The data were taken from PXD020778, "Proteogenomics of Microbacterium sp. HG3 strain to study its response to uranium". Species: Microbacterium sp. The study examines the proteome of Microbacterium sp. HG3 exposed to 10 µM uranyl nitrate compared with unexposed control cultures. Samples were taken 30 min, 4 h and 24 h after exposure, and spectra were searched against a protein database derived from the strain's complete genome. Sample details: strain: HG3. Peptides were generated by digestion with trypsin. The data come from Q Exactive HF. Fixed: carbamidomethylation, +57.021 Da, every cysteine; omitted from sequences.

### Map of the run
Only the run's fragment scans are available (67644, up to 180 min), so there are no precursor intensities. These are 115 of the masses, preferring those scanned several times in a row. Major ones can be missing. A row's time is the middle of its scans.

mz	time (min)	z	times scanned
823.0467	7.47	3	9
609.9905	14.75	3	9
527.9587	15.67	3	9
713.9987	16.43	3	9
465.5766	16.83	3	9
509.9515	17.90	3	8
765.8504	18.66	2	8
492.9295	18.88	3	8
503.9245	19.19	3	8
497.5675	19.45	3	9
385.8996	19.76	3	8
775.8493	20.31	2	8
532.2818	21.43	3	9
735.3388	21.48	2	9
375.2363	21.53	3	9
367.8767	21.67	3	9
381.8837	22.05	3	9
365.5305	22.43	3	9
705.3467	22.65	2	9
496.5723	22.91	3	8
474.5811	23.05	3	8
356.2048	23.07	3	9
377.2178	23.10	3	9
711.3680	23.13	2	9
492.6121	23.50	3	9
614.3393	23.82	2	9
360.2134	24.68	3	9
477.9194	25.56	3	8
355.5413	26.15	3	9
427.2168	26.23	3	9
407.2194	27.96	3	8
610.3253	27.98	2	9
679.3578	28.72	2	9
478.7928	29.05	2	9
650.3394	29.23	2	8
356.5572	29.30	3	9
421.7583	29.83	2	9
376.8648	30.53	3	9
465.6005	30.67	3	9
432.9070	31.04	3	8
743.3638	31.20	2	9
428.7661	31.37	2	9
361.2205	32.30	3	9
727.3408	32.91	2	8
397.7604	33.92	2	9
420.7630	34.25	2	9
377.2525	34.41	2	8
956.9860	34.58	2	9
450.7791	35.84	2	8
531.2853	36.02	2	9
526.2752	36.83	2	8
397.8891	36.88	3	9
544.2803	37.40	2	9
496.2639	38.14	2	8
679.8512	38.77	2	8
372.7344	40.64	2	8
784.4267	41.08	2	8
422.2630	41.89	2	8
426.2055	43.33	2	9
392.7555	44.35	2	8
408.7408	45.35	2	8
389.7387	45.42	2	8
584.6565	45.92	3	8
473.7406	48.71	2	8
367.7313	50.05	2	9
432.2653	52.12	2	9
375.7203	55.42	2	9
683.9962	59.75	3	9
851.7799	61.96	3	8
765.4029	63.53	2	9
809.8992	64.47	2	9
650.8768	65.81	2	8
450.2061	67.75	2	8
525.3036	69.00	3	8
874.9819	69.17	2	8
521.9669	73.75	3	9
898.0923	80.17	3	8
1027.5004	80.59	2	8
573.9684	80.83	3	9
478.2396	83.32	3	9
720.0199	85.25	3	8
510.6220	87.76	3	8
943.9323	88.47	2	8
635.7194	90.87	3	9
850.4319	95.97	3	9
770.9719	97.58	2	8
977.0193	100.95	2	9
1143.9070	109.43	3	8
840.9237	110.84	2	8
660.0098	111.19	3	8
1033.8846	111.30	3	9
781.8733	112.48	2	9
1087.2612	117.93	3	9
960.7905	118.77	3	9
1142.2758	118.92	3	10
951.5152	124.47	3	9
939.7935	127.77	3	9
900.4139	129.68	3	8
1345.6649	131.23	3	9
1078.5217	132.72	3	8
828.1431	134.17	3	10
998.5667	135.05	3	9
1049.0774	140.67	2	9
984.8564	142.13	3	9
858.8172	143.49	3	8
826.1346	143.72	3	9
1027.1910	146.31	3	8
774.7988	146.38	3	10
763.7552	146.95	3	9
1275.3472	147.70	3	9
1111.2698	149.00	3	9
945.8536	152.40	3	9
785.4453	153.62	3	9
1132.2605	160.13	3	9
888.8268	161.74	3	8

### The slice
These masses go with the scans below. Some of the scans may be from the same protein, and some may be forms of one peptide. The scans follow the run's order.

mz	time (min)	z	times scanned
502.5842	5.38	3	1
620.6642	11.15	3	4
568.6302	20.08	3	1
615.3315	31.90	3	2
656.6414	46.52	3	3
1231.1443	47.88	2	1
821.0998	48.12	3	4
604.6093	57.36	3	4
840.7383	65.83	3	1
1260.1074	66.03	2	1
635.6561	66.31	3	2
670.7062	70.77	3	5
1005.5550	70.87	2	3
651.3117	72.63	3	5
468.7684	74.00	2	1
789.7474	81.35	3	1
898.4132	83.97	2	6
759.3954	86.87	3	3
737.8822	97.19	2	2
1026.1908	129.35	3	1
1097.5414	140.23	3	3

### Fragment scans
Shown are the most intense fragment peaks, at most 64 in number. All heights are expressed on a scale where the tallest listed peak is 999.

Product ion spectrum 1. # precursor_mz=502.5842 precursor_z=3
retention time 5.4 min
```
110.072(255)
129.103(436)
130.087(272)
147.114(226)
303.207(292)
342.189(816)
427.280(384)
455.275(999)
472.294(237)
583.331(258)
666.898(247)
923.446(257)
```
Putative peptide: RGQIQSM(ox)EDAAGVK
Posterior probability: 0.90
Marked peaks:
- y1-H2O, 129.103
- y1-NH3, 130.087
- y1, 147.114
- y3, 303.207
- b3, 342.189
- a4, 427.280
- b4, 455.275
- b5, 583.331

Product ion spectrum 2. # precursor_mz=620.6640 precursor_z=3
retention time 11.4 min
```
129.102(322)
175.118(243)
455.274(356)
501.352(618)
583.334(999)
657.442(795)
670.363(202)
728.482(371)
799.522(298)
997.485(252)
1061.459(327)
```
Relative to scan 1, the neutral mass is about 354.24 Da heavier. Recurring here: that scan's b4 and b5. Shifted by that mass: that scan's y1 to 501.352 (y4 here), y3 to 657.442 (y6 here).
Putative peptide: RGQIQSM(ox)EDAAGVKVVR
Posterior probability: 0.99
Marked peaks:
- y1, 175.118
- b4, 455.274
- y4, 501.352
- b5, 583.334
- y6, 657.442
- b6, 670.363
- y7, 728.482
- y8, 799.522
- b9, 1061.459

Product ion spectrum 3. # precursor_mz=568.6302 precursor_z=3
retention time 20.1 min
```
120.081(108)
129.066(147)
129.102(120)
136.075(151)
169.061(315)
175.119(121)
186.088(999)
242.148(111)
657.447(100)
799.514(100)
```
Relative to scan 2, the neutral mass is about 156.10 Da lighter. Recurring here: that scan's y1, y6 and y8.
Putative peptide: GQIQSM(ox)EDAAGVKVVR
Posterior probability: 0.90
Marked peaks:
- AG internal, 129.066
- b2-NH3, 169.061
- y1, 175.119
- b2, 186.088
- QI internal, 242.148
- y6, 657.447
- y8, 799.514

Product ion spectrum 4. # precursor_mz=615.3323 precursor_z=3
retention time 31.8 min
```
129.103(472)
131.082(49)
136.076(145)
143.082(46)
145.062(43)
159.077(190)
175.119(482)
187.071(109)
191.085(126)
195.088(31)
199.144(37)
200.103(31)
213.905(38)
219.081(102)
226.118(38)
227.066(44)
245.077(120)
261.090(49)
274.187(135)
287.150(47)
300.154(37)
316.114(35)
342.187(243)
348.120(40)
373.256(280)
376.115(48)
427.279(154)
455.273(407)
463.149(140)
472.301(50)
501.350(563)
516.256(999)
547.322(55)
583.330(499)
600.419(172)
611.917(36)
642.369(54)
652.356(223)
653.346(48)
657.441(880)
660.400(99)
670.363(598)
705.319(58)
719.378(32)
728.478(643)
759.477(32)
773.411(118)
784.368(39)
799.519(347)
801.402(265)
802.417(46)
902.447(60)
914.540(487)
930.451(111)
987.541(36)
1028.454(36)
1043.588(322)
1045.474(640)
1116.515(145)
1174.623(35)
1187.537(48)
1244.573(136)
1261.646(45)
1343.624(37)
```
Relative to scan 2, the neutral mass is about 16.00 Da lighter. Recurring here: scan 2's b4, b5, b6, y1, y4, y6, y7 and y8. Shifted by that mass: that scan's b9 to 1045.474.
Putative peptide: RGQIQSMEDAAGVKVVR
Posterior probability: 0.99
Marked peaks:
- AA internal, 143.082
- DA-CO internal, 159.077
- y1, 175.119
- DA internal, 187.071
- SM-CO internal, 191.085
- VV internal, 199.144
- AAG internal, 200.103
- SM internal, 219.081
- ED-H2O internal, 227.066
- ED internal, 245.077
- ME internal, 261.090
- y2, 274.187
- EDA internal, 316.114
- b3, 342.187
- SME internal, 348.120
- y3, 373.256
- MED internal, 376.115
- a4, 427.279
- b4, 455.273
- SMED internal, 463.149
- y4, 501.350
- b5, 583.330
- y5, 600.419
- a6, 642.369
- b6-H2O, 652.356
- y6, 657.441
- b6, 670.363
- y7, 728.478
- a7, 773.411
- b7-NH3, 784.368
- y8, 799.519
- b7, 801.402
- a8, 902.447
- y9, 914.540
- b8, 930.451
- b9-NH3, 1028.454
- y10, 1043.588
- b9, 1045.474
- b10, 1116.515
- y11, 1174.623
- b11, 1187.537
- b12, 1244.573
- y12, 1261.646
- b13, 1343.624

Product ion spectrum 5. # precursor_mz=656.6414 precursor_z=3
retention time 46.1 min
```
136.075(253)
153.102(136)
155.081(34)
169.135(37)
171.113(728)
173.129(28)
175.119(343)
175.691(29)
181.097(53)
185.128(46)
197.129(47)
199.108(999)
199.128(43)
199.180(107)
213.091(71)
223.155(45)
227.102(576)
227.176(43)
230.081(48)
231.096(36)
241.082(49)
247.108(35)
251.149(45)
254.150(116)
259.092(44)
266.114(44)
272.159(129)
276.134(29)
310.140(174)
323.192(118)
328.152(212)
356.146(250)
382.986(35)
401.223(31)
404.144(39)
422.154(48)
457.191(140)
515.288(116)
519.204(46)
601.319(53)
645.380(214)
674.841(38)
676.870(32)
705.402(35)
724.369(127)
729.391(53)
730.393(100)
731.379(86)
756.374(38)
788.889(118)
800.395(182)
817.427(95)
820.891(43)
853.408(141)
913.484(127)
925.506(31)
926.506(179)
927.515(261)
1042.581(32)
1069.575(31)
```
Putative peptide: TPEEYM(ox)GDVIGDLNSRR
Posterior probability: 0.99
Marked peaks:
- imm. Y, 136.075
- a2, 171.113
- y1, 175.119
- b2-H2O, 181.097
- b2, 199.108
- PE internal, 227.102
- EE-CO internal, 231.096
- EE-H2O internal, 241.082
- EE internal, 259.092
- b3-H2O, 310.140
- y5++, 323.192
- b3, 328.152
- PEE internal, 356.146
- y3-NH3, 401.223
- EEY-H2O internal, 404.144
- EEY internal, 422.154
- b4, 457.191
- y9++, 515.288
- y11++, 601.319
- y5, 645.380
- y12++, 674.841
- y13-CH4SO++, 724.369
- y13++, 756.374
- y14-CH4SO++, 788.889
- y7-NH3, 800.395
- y7, 817.427
- y14++, 820.891
- y8-NH3, 913.484

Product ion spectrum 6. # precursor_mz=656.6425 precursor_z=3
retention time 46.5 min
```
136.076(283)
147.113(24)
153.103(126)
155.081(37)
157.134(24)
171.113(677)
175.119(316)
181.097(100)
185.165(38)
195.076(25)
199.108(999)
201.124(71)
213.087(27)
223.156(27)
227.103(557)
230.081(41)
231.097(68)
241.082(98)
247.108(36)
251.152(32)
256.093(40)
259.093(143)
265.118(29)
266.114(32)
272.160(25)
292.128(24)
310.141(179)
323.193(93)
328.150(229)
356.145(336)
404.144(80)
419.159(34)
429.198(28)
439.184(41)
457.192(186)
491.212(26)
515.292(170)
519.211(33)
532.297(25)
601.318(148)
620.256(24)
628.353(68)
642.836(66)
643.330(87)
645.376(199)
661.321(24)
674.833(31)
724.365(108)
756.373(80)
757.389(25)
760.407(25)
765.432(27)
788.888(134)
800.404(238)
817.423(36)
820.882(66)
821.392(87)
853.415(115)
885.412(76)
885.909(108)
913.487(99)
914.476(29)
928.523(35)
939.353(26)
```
The same precursor as scan 5 and at about the same time. Recurring here: that scan's y5, y5++, y7, y9++, y11++, y12++, y13++ and y14++.
Putative peptide: TPEEYM(ox)GDVIGDLNSRR
Posterior probability: 0.99
Marked peaks:
- imm. Y, 136.076
- a2, 171.113
- y1, 175.119
- b2-H2O, 181.097
- b2, 199.108
- PE internal, 227.103
- EE-CO internal, 231.097
- EE-H2O internal, 241.082
- EE internal, 259.093
- b3-H2O, 310.141
- y5++, 323.193
- b3, 328.150
- PEE internal, 356.145
- M(ox)GDV internal, 419.159
- a4, 429.198
- b4-H2O, 439.184
- b4, 457.192
- y9++, 515.292
- PEEY internal, 519.211
- y4, 532.297
- y11++, 601.318
- b5, 620.256
- y5-NH3, 628.353
- y12-CH4SO++, 642.836
- y5, 645.376
- y12++, 674.833
- y13-CH4SO++, 724.365
- y13++, 756.373
- y6, 760.407
- y14-CH4SO++, 788.888
- y7-NH3, 800.404
- y7, 817.423
- y14++, 820.882
- y15-CH4SO++, 853.415
- y15++, 885.412
- y15++ 13C, 885.909
- y8-NH3, 913.487
- b8, 939.353

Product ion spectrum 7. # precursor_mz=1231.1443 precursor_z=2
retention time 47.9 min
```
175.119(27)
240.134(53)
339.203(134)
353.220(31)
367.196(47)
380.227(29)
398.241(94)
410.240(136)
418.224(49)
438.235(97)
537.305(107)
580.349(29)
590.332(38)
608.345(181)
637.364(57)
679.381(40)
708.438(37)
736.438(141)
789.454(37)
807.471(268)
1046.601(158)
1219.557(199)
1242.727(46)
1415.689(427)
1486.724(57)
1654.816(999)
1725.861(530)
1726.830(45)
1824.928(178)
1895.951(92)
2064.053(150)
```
Putative peptide: KAPTPAAVAPAAPVPAASSTSAEWGR
Posterior probability: 0.90
Marked peaks:
- y1, 175.119
- PAA internal, 240.134
- PAAV internal, 339.203
- APTP internal, 367.196
- b4-H2O, 380.227
- b4, 398.241
- PAAVA internal, 410.240
- y3, 418.224
- PTPAA internal, 438.235
- PTPAAV internal, 537.305
- b7, 637.364
- a8, 708.438
- b8, 736.438
- b9-H2O, 789.454
- b9, 807.471
- b12, 1046.601
- y12, 1219.557
- b14, 1242.727
- y14, 1415.689
- y15, 1486.724
- y17, 1654.816
- y18, 1725.861
- y19, 1824.928
- y20, 1895.951
- y22, 2064.053

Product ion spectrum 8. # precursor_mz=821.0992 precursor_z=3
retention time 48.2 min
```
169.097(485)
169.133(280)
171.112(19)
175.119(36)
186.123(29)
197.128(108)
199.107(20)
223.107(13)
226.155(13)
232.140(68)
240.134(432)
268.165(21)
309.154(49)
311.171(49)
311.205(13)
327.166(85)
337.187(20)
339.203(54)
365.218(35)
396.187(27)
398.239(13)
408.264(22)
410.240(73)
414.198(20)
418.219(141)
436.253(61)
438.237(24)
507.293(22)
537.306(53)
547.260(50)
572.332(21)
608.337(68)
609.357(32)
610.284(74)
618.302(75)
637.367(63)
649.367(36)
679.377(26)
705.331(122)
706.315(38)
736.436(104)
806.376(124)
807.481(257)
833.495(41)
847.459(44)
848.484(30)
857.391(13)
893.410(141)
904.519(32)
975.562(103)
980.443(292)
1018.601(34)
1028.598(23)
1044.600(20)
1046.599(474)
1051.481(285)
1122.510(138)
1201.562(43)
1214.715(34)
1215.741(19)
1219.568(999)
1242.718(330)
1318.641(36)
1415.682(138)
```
Same neutral mass as scan 7, in a different charge state and at about the same time. Recurring here: scan 7's b7, b8, b12, b14, y1, y3, y12 and y14.
Putative peptide: KAPTPAAVAPAAPVPAASSTSAEWGR
Posterior probability: 0.99
Marked peaks:
- AP internal, 169.097
- PV-CO internal, 169.133
- AV internal, 171.112
- y1, 175.119
- PV internal, 197.128
- PT internal, 199.107
- y2, 232.140
- PAA internal, 240.134
- VAP internal, 268.165
- APAA internal, 311.171
- PAAS internal, 327.166
- PAAP internal, 337.187
- PAAV internal, 339.203
- APVP internal, 365.218
- b4, 398.239
- PAAVA internal, 410.240
- PAASS internal, 414.198
- y3, 418.219
- PAAPV internal, 436.253
- PTPAA internal, 438.237
- PAAVAP internal, 507.293
- PTPAAV internal, 537.306
- y4, 547.260
- b13++, 572.332
- y12++, 610.284
- y5, 618.302
- b7, 637.367
- y6, 705.331
- b8, 736.436
- y7, 806.376
- y8, 893.410
- b10, 904.519
- b11, 975.562
- y9, 980.443
- a12, 1018.601
- b12-H2O, 1028.598
- b12, 1046.599
- y10, 1051.481
- y11, 1122.510
- y12-H2O, 1201.562
- y12, 1219.568
- b14, 1242.718
- y13, 1318.641
- y14, 1415.682

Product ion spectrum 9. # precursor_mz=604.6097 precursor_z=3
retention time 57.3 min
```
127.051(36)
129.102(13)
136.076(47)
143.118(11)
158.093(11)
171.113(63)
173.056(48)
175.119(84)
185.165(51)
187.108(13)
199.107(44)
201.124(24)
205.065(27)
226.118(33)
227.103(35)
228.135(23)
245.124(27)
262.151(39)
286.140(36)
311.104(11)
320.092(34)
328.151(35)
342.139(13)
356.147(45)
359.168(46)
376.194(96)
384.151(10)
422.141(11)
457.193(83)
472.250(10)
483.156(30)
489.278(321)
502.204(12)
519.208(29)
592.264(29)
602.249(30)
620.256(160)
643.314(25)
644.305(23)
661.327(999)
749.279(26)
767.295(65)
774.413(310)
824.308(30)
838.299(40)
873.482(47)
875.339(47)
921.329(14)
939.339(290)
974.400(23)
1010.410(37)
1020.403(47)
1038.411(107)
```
Relative to scan 5, the neutral mass is about 156.10 Da lighter. The peaks in common include that scan's b2, b3, b4 and y1. Moved by the same mass: that scan's y5 to 489.278 (y4 here), y7 to 661.327 (y6 here).
Putative peptide: TPEEYM(ox)GDVIGDLNSR
Posterior probability: 0.99
Marked peaks:
- imm. Y, 136.076
- y1-NH3, 158.093
- a2, 171.113
- GD internal, 173.056
- y1, 175.119
- b2, 199.107
- M(ox)G internal, 205.065
- PE internal, 227.103
- LN internal, 228.135
- y2-NH3, 245.124
- y2, 262.151
- IGD internal, 286.140
- YM(ox) internal, 311.104
- M(ox)GD internal, 320.092
- b3, 328.151
- PEE internal, 356.147
- y3-NH3, 359.168
- y3, 376.194
- b4, 457.193
- y4-NH3, 472.250
- YM(ox)GD internal, 483.156
- y4, 489.278
- PEEY internal, 519.208
- a5, 592.264
- b5-H2O, 602.249
- b5, 620.256
- y6-H2O, 643.314
- y6-NH3, 644.305
- y6, 661.327
- b6-H2O, 749.279
- b6, 767.295
- y7, 774.413
- b7, 824.308
- y8, 873.482
- b8-CH4SO, 875.339
- b8-H2O, 921.329
- b8, 939.339
- a9, 1010.410
- b9-H2O, 1020.403
- b9, 1038.411

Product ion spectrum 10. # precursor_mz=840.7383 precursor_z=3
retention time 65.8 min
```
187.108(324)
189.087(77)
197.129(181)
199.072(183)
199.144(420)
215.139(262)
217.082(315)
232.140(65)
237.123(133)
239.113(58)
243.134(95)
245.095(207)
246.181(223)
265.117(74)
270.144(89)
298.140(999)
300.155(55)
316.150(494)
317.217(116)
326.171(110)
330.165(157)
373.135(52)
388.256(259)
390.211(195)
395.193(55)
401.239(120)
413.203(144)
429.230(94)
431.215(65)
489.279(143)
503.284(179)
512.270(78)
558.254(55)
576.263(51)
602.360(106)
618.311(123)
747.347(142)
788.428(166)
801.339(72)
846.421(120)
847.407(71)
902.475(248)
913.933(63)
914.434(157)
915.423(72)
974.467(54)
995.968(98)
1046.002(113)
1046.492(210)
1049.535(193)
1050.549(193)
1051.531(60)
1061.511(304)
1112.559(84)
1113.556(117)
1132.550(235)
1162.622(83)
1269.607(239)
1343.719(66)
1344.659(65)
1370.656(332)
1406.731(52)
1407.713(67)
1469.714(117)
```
Putative peptide: VSEITYGN(deam)WVTHASQVEDDAAVK
Posterior probability: 0.85
Close rivals: VSEITYGNWVTHASQVEDDAAVK at M+1, 0.10
Marked peaks (best match):
- b2, 187.108
- SE-CO internal, 189.087
- IT-H2O internal, 197.129
- SE-H2O internal, 199.072
- IT internal, 215.139
- SE internal, 217.082
- TY-CO internal, 237.123
- TH internal, 239.113
- EI internal, 243.134
- y2, 246.181
- TY internal, 265.117
- b3-H2O, 298.140
- b3, 316.150
- y3, 317.217
- SEI internal, 330.165
- DDAA internal, 373.135
- y4, 388.256
- a4, 401.239
- b4, 429.230
- SEIT internal, 431.215
- y5, 503.284
- b5-H2O, 512.270
- y6, 618.311
- y7, 747.347
- y8, 846.421
- y17++, 914.434
- y9, 974.467
- y18++, 995.968
- y19++, 1046.492
- y10, 1061.511
- y11, 1132.550
- y12, 1269.607
- y13, 1370.656
- y14, 1469.714

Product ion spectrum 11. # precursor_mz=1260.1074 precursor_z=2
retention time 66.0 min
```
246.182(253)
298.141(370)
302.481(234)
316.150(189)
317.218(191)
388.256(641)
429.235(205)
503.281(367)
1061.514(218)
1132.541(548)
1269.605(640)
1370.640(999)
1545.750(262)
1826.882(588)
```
Against scan 10, this peptide measures about 0.99 Da lighter. The peaks in common include scan 10's y2, y3, y4, y5, y10, y11, y12 and y13.
Putative peptide: VSEITYGNWVTHASQVEDDAAVK
Posterior probability: 0.99
Marked peaks:
- y2, 246.182
- b3-H2O, 298.141
- b3, 316.150
- y3, 317.218
- y4, 388.256
- b4, 429.235
- y5, 503.281
- y10, 1061.514
- y11, 1132.541
- y12, 1269.605
- y13, 1370.640
- b14, 1545.750
- y17, 1826.882

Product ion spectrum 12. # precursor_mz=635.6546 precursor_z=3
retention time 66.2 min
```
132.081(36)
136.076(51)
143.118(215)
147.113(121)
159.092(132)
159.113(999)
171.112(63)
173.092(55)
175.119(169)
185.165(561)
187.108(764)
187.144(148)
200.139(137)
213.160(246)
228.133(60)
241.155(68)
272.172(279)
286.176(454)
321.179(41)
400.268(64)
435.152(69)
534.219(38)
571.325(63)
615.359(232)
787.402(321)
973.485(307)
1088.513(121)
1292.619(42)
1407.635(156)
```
Putative peptide: SVVIVDGFDWGDSQKPR
Posterior probability: 0.99
Marked peaks:
- imm. W, 159.092
- a2, 159.113
- y1, 175.119
- VI-CO internal, 185.165
- b2, 187.108
- VI internal, 213.160
- y2, 272.172
- b3, 286.176
- y3, 400.268
- DGFD internal, 435.152
- y5, 615.359
- y7, 787.402
- y8, 973.485
- y9, 1088.513
- y12, 1407.635

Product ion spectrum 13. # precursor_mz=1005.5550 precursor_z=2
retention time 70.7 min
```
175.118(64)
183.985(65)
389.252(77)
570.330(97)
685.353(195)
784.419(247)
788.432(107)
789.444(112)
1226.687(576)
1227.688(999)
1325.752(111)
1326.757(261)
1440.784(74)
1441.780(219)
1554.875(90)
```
Putative peptide: KAEQLDVPILDHVYITR
Posterior probability: 0.90
Marked peaks:
- y1, 175.118
- y3, 389.252
- b5, 570.330
- b6, 685.353
- b7, 784.419
- y6, 788.432
- y10, 1226.687
- y11, 1325.752
- y12, 1440.784
- b13-NH3, 1441.780

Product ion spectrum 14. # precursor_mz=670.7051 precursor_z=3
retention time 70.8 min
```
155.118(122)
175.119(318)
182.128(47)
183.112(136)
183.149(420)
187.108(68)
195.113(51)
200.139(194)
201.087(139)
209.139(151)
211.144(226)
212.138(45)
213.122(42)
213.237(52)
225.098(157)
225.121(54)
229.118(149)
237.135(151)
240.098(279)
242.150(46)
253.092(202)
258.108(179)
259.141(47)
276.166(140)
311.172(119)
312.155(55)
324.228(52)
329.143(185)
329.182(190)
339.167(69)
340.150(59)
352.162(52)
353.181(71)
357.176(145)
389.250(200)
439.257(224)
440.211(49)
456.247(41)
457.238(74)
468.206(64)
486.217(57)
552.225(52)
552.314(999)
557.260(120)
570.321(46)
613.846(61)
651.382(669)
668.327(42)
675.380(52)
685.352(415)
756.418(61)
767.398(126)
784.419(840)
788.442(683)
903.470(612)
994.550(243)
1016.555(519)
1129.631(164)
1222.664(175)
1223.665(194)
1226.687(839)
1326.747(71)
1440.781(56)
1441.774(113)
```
Same neutral mass as scan 13, at another charge and at about the same time. Recurring here: that scan's b5, b6, b7, y1, y3, y6, y10 and y12.
Putative peptide: KAEQLDVPILDHVYITR
Posterior probability: 0.99
Marked peaks:
- y1, 175.119
- b2-H2O, 182.128
- b2-NH3, 183.112
- PI-CO internal, 183.149
- b2, 200.139
- AE internal, 201.087
- HV-CO internal, 209.139
- PI internal, 211.144
- DH-CO internal, 225.098
- LD internal, 229.118
- HV internal, 237.135
- EQ-H2O internal, 240.098
- QL internal, 242.150
- DH internal, 253.092
- EQ internal, 258.108
- y2-NH3, 259.141
- y2, 276.166
- b3-H2O, 311.172
- b3-NH3, 312.155
- PIL internal, 324.228
- AEQ internal, 329.143
- b3, 329.182
- DHV internal, 352.162
- QLD internal, 357.176
- y3, 389.250
- PILD internal, 439.257
- b4-NH3, 440.211
- QLDV internal, 456.247
- b4, 457.238
- EQLD internal, 486.217
- y4, 552.314
- b5, 570.321
- y10++, 613.846
- y5, 651.382
- b6-NH3, 668.327
- PILDHV internal, 675.380
- b6, 685.352
- b7-NH3, 767.398
- b7, 784.419
- y6, 788.442
- y7, 903.470
- b9, 994.550
- y8, 1016.555
- y9, 1129.631
- b11, 1222.664
- b11 13C, 1223.665
- y10, 1226.687
- y12, 1440.781
- b13-NH3, 1441.774

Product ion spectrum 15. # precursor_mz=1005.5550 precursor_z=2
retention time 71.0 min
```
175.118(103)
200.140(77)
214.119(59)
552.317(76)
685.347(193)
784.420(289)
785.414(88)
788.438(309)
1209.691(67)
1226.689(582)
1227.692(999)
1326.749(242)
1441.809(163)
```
Same precursor as scan 13 and at about the same time. The peaks in common include that scan's b6, b7, y1, y6 and y10.
Putative peptide: KAEQLDVPILDHVYITR
Posterior probability: 0.90
Marked peaks:
- y1, 175.118
- b2, 200.140
- y4, 552.317
- b6, 685.347
- b7, 784.420
- y6, 788.438
- y10, 1226.689

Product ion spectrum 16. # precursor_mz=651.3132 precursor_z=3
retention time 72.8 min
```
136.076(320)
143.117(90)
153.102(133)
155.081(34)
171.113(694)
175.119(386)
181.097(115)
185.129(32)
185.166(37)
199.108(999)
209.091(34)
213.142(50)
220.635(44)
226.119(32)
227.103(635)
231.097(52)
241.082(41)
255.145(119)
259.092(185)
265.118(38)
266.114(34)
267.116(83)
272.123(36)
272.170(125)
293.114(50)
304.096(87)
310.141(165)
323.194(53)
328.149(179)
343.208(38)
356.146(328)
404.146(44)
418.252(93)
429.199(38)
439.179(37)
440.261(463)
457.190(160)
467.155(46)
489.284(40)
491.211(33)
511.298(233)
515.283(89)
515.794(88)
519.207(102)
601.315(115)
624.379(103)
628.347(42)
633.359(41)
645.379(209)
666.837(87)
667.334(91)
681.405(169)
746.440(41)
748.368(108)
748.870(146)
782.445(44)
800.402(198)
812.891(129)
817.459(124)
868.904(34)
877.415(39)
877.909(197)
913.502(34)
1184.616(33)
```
Compared with scan 5, the neutral mass is about 15.98 Da lighter. Shared peaks include that scan's b2, b3, b4, y1, y5, y5++ and y11++. Shifted by that mass, divided by the ion's charge: that scan's y12++ to 666.837, y13++ to 748.368, y14++ to 812.891.
Putative peptide: TPEEYMGDVIGDLNSRR
Posterior probability: 0.99
Marked peaks:
- imm. Y, 136.076
- a2, 171.113
- y1, 175.119
- b2-H2O, 181.097
- b2, 199.108
- PE-H2O internal, 209.091
- PE internal, 227.103
- EE-CO internal, 231.097
- EE-H2O internal, 241.082
- EE internal, 259.092
- EY-CO internal, 265.118
- GDV internal, 272.123
- EY internal, 293.114
- MGD internal, 304.096
- b3-H2O, 310.141
- y5++, 323.194
- b3, 328.149
- PEE internal, 356.146
- y3, 418.252
- a4, 429.199
- b4-H2O, 439.179
- b4, 457.190
- PEEY internal, 519.207
- y11++, 601.315
- y5-NH3, 628.347
- y5, 645.379
- y12++, 666.837
- y12++ 13C, 667.334
- y13++, 748.368
- y13++ 13C, 748.870
- y7-NH3, 800.402
- y14++, 812.891
- y15-NH3++, 868.904
- y15++, 877.415

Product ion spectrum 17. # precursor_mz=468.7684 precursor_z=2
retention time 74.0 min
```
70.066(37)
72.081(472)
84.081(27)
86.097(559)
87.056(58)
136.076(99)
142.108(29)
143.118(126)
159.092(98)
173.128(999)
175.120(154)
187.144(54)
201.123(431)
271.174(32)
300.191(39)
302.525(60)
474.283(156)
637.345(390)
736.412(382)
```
Putative peptide: SLVYWLR
Posterior probability: 0.99
Marked peaks:
- imm. V, 72.081
- imm. L/I, 86.097
- imm. Y, 136.076
- imm. W, 159.092
- a2, 173.128
- y1, 175.120
- b2, 201.123
- y2-NH3, 271.174
- b3, 300.191
- y3, 474.283
- y4, 637.345
- y5, 736.412

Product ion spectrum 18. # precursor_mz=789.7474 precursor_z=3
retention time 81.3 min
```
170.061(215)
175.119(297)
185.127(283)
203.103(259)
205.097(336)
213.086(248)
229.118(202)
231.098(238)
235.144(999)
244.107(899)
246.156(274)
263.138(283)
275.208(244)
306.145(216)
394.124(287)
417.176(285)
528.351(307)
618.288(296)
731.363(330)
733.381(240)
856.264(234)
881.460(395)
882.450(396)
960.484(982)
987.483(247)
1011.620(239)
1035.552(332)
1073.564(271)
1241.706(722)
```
Putative peptide: not identified

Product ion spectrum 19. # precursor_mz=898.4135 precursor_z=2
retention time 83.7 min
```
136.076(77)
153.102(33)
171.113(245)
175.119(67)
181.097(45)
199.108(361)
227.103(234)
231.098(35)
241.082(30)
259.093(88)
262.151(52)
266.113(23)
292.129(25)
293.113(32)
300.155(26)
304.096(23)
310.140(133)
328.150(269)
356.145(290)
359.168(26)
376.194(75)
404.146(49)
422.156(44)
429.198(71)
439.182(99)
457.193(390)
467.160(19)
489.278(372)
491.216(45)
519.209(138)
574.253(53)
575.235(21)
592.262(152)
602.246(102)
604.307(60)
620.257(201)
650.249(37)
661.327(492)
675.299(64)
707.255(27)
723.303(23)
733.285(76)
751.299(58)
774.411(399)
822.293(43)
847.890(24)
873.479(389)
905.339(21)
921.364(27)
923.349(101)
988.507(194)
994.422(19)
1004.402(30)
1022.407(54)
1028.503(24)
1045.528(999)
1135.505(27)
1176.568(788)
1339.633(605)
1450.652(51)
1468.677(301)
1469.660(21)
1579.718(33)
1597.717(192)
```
Relative to scan 9, this peptide measures about 15.99 Da lighter. The peaks in common include that scan's b5, y1, y2, y3, y4, y6, y7 and y8. Shifted by that mass: that scan's b6 to 751.299, b8 to 923.349, b9 to 1022.407.
Putative peptide: TPEEYMGDVIGDLNSR
Posterior probability: 0.99
Marked peaks:
- imm. Y, 136.076
- a2, 171.113
- y1, 175.119
- b2-H2O, 181.097
- b2, 199.108
- PE internal, 227.103
- EE-CO internal, 231.098
- EE-H2O internal, 241.082
- EE internal, 259.093
- y2, 262.151
- EY internal, 293.113
- a3, 300.155
- MGD internal, 304.096
- b3-H2O, 310.140
- b3, 328.150
- PEE internal, 356.145
- y3-NH3, 359.168
- y3, 376.194
- EEY-H2O internal, 404.146
- EEY internal, 422.156
- a4, 429.198
- b4-H2O, 439.182
- b4, 457.193
- YMGD internal, 467.160
- y4, 489.278
- PEEY internal, 519.209
- a5, 592.262
- b5-H2O, 602.246
- y5, 604.307
- b5, 620.257
- PEEYM internal, 650.249
- y6, 661.327
- a6, 723.303
- b6-H2O, 733.285
- b6, 751.299
- y7, 774.411
- y15++, 847.890
- y8, 873.479
- b8-H2O, 905.339
- b8, 923.349
- y9, 988.507
- a9, 994.422
- b9-H2O, 1004.402
- b9, 1022.407
- y10-NH3, 1028.503
- y10, 1045.528
- b10, 1135.505
- y11, 1176.568
- y12, 1339.633
- y13-H2O, 1450.652
- y13, 1468.677
- y14-H2O, 1579.718
- y14, 1597.717

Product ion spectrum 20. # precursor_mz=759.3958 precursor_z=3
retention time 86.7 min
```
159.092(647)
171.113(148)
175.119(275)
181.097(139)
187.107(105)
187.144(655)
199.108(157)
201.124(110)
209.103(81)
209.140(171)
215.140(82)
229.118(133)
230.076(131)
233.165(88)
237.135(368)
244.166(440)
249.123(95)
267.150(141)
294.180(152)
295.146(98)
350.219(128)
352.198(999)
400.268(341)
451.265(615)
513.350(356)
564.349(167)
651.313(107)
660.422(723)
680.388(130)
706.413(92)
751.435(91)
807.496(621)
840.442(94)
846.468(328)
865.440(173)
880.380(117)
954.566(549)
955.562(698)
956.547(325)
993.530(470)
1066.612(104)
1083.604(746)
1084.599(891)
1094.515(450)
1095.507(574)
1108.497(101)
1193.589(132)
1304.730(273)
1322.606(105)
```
Putative peptide: TLHVIDADNDVEFFFLRPK
Posterior probability: 0.99
Marked peaks:
- a2, 187.144
- ID-CO internal, 201.124
- HV-CO internal, 209.140
- b2, 215.140
- ID internal, 229.118
- DN internal, 230.076
- HV internal, 237.135
- y2, 244.166
- FF-CO internal, 267.150
- FF internal, 295.146
- LHV internal, 350.219
- b3, 352.198
- y3, 400.268
- b4, 451.265
- y4, 513.350
- b5, 564.349
- y5, 660.422
- y6, 807.496
- b8, 865.440
- y7, 954.566
- y8, 1083.604
- y8 13C, 1084.599
- b10, 1094.515
- b11, 1193.589
- b12, 1322.606

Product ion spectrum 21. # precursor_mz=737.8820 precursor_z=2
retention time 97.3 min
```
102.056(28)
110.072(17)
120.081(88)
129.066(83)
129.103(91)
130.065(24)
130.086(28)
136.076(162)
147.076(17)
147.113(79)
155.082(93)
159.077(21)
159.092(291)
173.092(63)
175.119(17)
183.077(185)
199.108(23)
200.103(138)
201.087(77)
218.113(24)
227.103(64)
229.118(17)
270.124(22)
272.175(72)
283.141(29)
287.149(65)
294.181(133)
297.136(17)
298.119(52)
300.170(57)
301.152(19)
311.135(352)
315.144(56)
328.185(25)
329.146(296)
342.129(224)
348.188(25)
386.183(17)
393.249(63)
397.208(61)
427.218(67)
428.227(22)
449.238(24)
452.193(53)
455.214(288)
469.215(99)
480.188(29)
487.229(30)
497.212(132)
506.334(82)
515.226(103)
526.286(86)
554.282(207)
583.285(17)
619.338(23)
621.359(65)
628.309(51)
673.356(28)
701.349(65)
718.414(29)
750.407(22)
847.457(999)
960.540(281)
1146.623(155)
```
Putative peptide: EAQWLPEDLVFK
Posterior probability: 0.99
Marked peaks:
- a1, 102.056
- imm. F, 120.081
- y1-H2O, 129.103
- y1-NH3, 130.086
- y1, 147.113
- imm. W, 159.092
- a2, 173.092
- b2-H2O, 183.077
- PE-CO internal, 199.108
- AQ internal, 200.103
- b2, 201.087
- PE internal, 227.103
- DL internal, 229.118
- WL-CO internal, 272.175
- QW-CO internal, 287.149
- y2, 294.181
- WL internal, 300.170
- a3, 301.152
- b3-H2O, 311.135
- QW internal, 315.144
- DLV internal, 328.185
- b3, 329.146
- PED internal, 342.129
- AQW internal, 386.183
- y3, 393.249
- QWL internal, 428.227
- LPED internal, 455.214
- a4, 487.229
- b4-H2O, 497.212
- y4, 506.334
- b4, 515.226
- PEDLV internal, 554.282
- y5, 621.359
- b5, 628.309
- y11++, 673.356
- PEDLVF internal, 701.349
- y6, 750.407
- y7, 847.457
- y8, 960.540
- y9, 1146.623

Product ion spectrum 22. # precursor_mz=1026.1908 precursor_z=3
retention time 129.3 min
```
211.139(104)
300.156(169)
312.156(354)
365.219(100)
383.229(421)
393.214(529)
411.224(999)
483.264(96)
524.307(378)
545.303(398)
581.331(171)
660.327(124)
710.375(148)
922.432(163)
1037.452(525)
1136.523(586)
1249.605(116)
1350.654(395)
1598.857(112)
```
Putative peptide: (pyro)-QVTVLGEIFGKQDEAKTLVDDFDAAVER
Posterior probability: 0.90
Marked peaks:
- LGE internal, 300.156
- b3, 312.156
- a4, 383.229
- b4-H2O, 393.214
- b4, 411.224
- b5, 524.307
- y5, 545.303
- b6, 581.331
- y6, 660.327
- b7, 710.375
- y8, 922.432
- y9, 1037.452
- y10, 1136.523
- y11, 1249.605
- y12, 1350.654

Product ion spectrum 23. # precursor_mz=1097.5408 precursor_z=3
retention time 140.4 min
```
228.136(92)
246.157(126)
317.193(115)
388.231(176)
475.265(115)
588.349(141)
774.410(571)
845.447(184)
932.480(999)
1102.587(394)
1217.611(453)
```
Putative peptide: NLLNDTNDLAVVFDTADELDGLSAGELSAAAR
Posterior probability: 0.90
Marked peaks:
- b2, 228.136
- y2, 246.157
- y3, 317.193
- y4, 388.231
- y5, 475.265
- y6, 588.349
- y8, 774.410
- y9, 845.447
- y10, 932.480
- y12, 1102.587
- y13, 1217.611

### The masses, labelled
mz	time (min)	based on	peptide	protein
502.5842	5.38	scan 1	RGQIQSM(ox)EDAAGVK	fusA
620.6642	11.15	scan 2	RGQIQSM(ox)EDAAGVKVVR	fusA
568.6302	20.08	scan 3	GQIQSM(ox)EDAAGVKVVR	fusA
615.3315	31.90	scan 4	RGQIQSMEDAAGVKVVR	fusA
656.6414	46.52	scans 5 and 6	TPEEYM(ox)GDVIGDLNSRR	fusA
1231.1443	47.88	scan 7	KAPTPAAVAPAAPVPAASSTSAEWGR	-
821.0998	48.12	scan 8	KAPTPAAVAPAAPVPAASSTSAEWGR	-
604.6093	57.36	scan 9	TPEEYM(ox)GDVIGDLNSR	fusA
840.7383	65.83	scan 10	VSEITYGN(deam)WVTHASQVEDDAAVK	-
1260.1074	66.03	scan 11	VSEITYGNWVTHASQVEDDAAVK	-
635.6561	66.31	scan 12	SVVIVDGFDWGDSQKPR	-
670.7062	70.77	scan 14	KAEQLDVPILDHVYITR	-
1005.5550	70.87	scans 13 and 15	KAEQLDVPILDHVYITR	-
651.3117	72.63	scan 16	TPEEYMGDVIGDLNSRR	fusA
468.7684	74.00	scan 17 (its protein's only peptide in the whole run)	SLVYWLR	ABC-2 type transport system permease protein (A0AAD3X1W2) (rests on one peptide)
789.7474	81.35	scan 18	unknown	-
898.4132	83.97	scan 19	TPEEYMGDVIGDLNSR	fusA
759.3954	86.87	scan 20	TLHVIDADNDVEFFFLRPK	-
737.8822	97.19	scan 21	EAQWLPEDLVFK	-
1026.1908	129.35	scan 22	(pyro)-QVTVLGEIFGKQDEAKTLVDDFDAAVER	-
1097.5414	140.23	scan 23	NLLNDTNDLAVVFDTADELDGLSAGELSAAAR	-

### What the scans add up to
- Scans 1, 2, 3, 4, 5, 6, 9, 16 and 19: 5 peptides of Elongation factor G (fusA, A0A4Y4B0X9, Microbacterium maritypicum). These scans cover residues 622-654 of its 704 residues.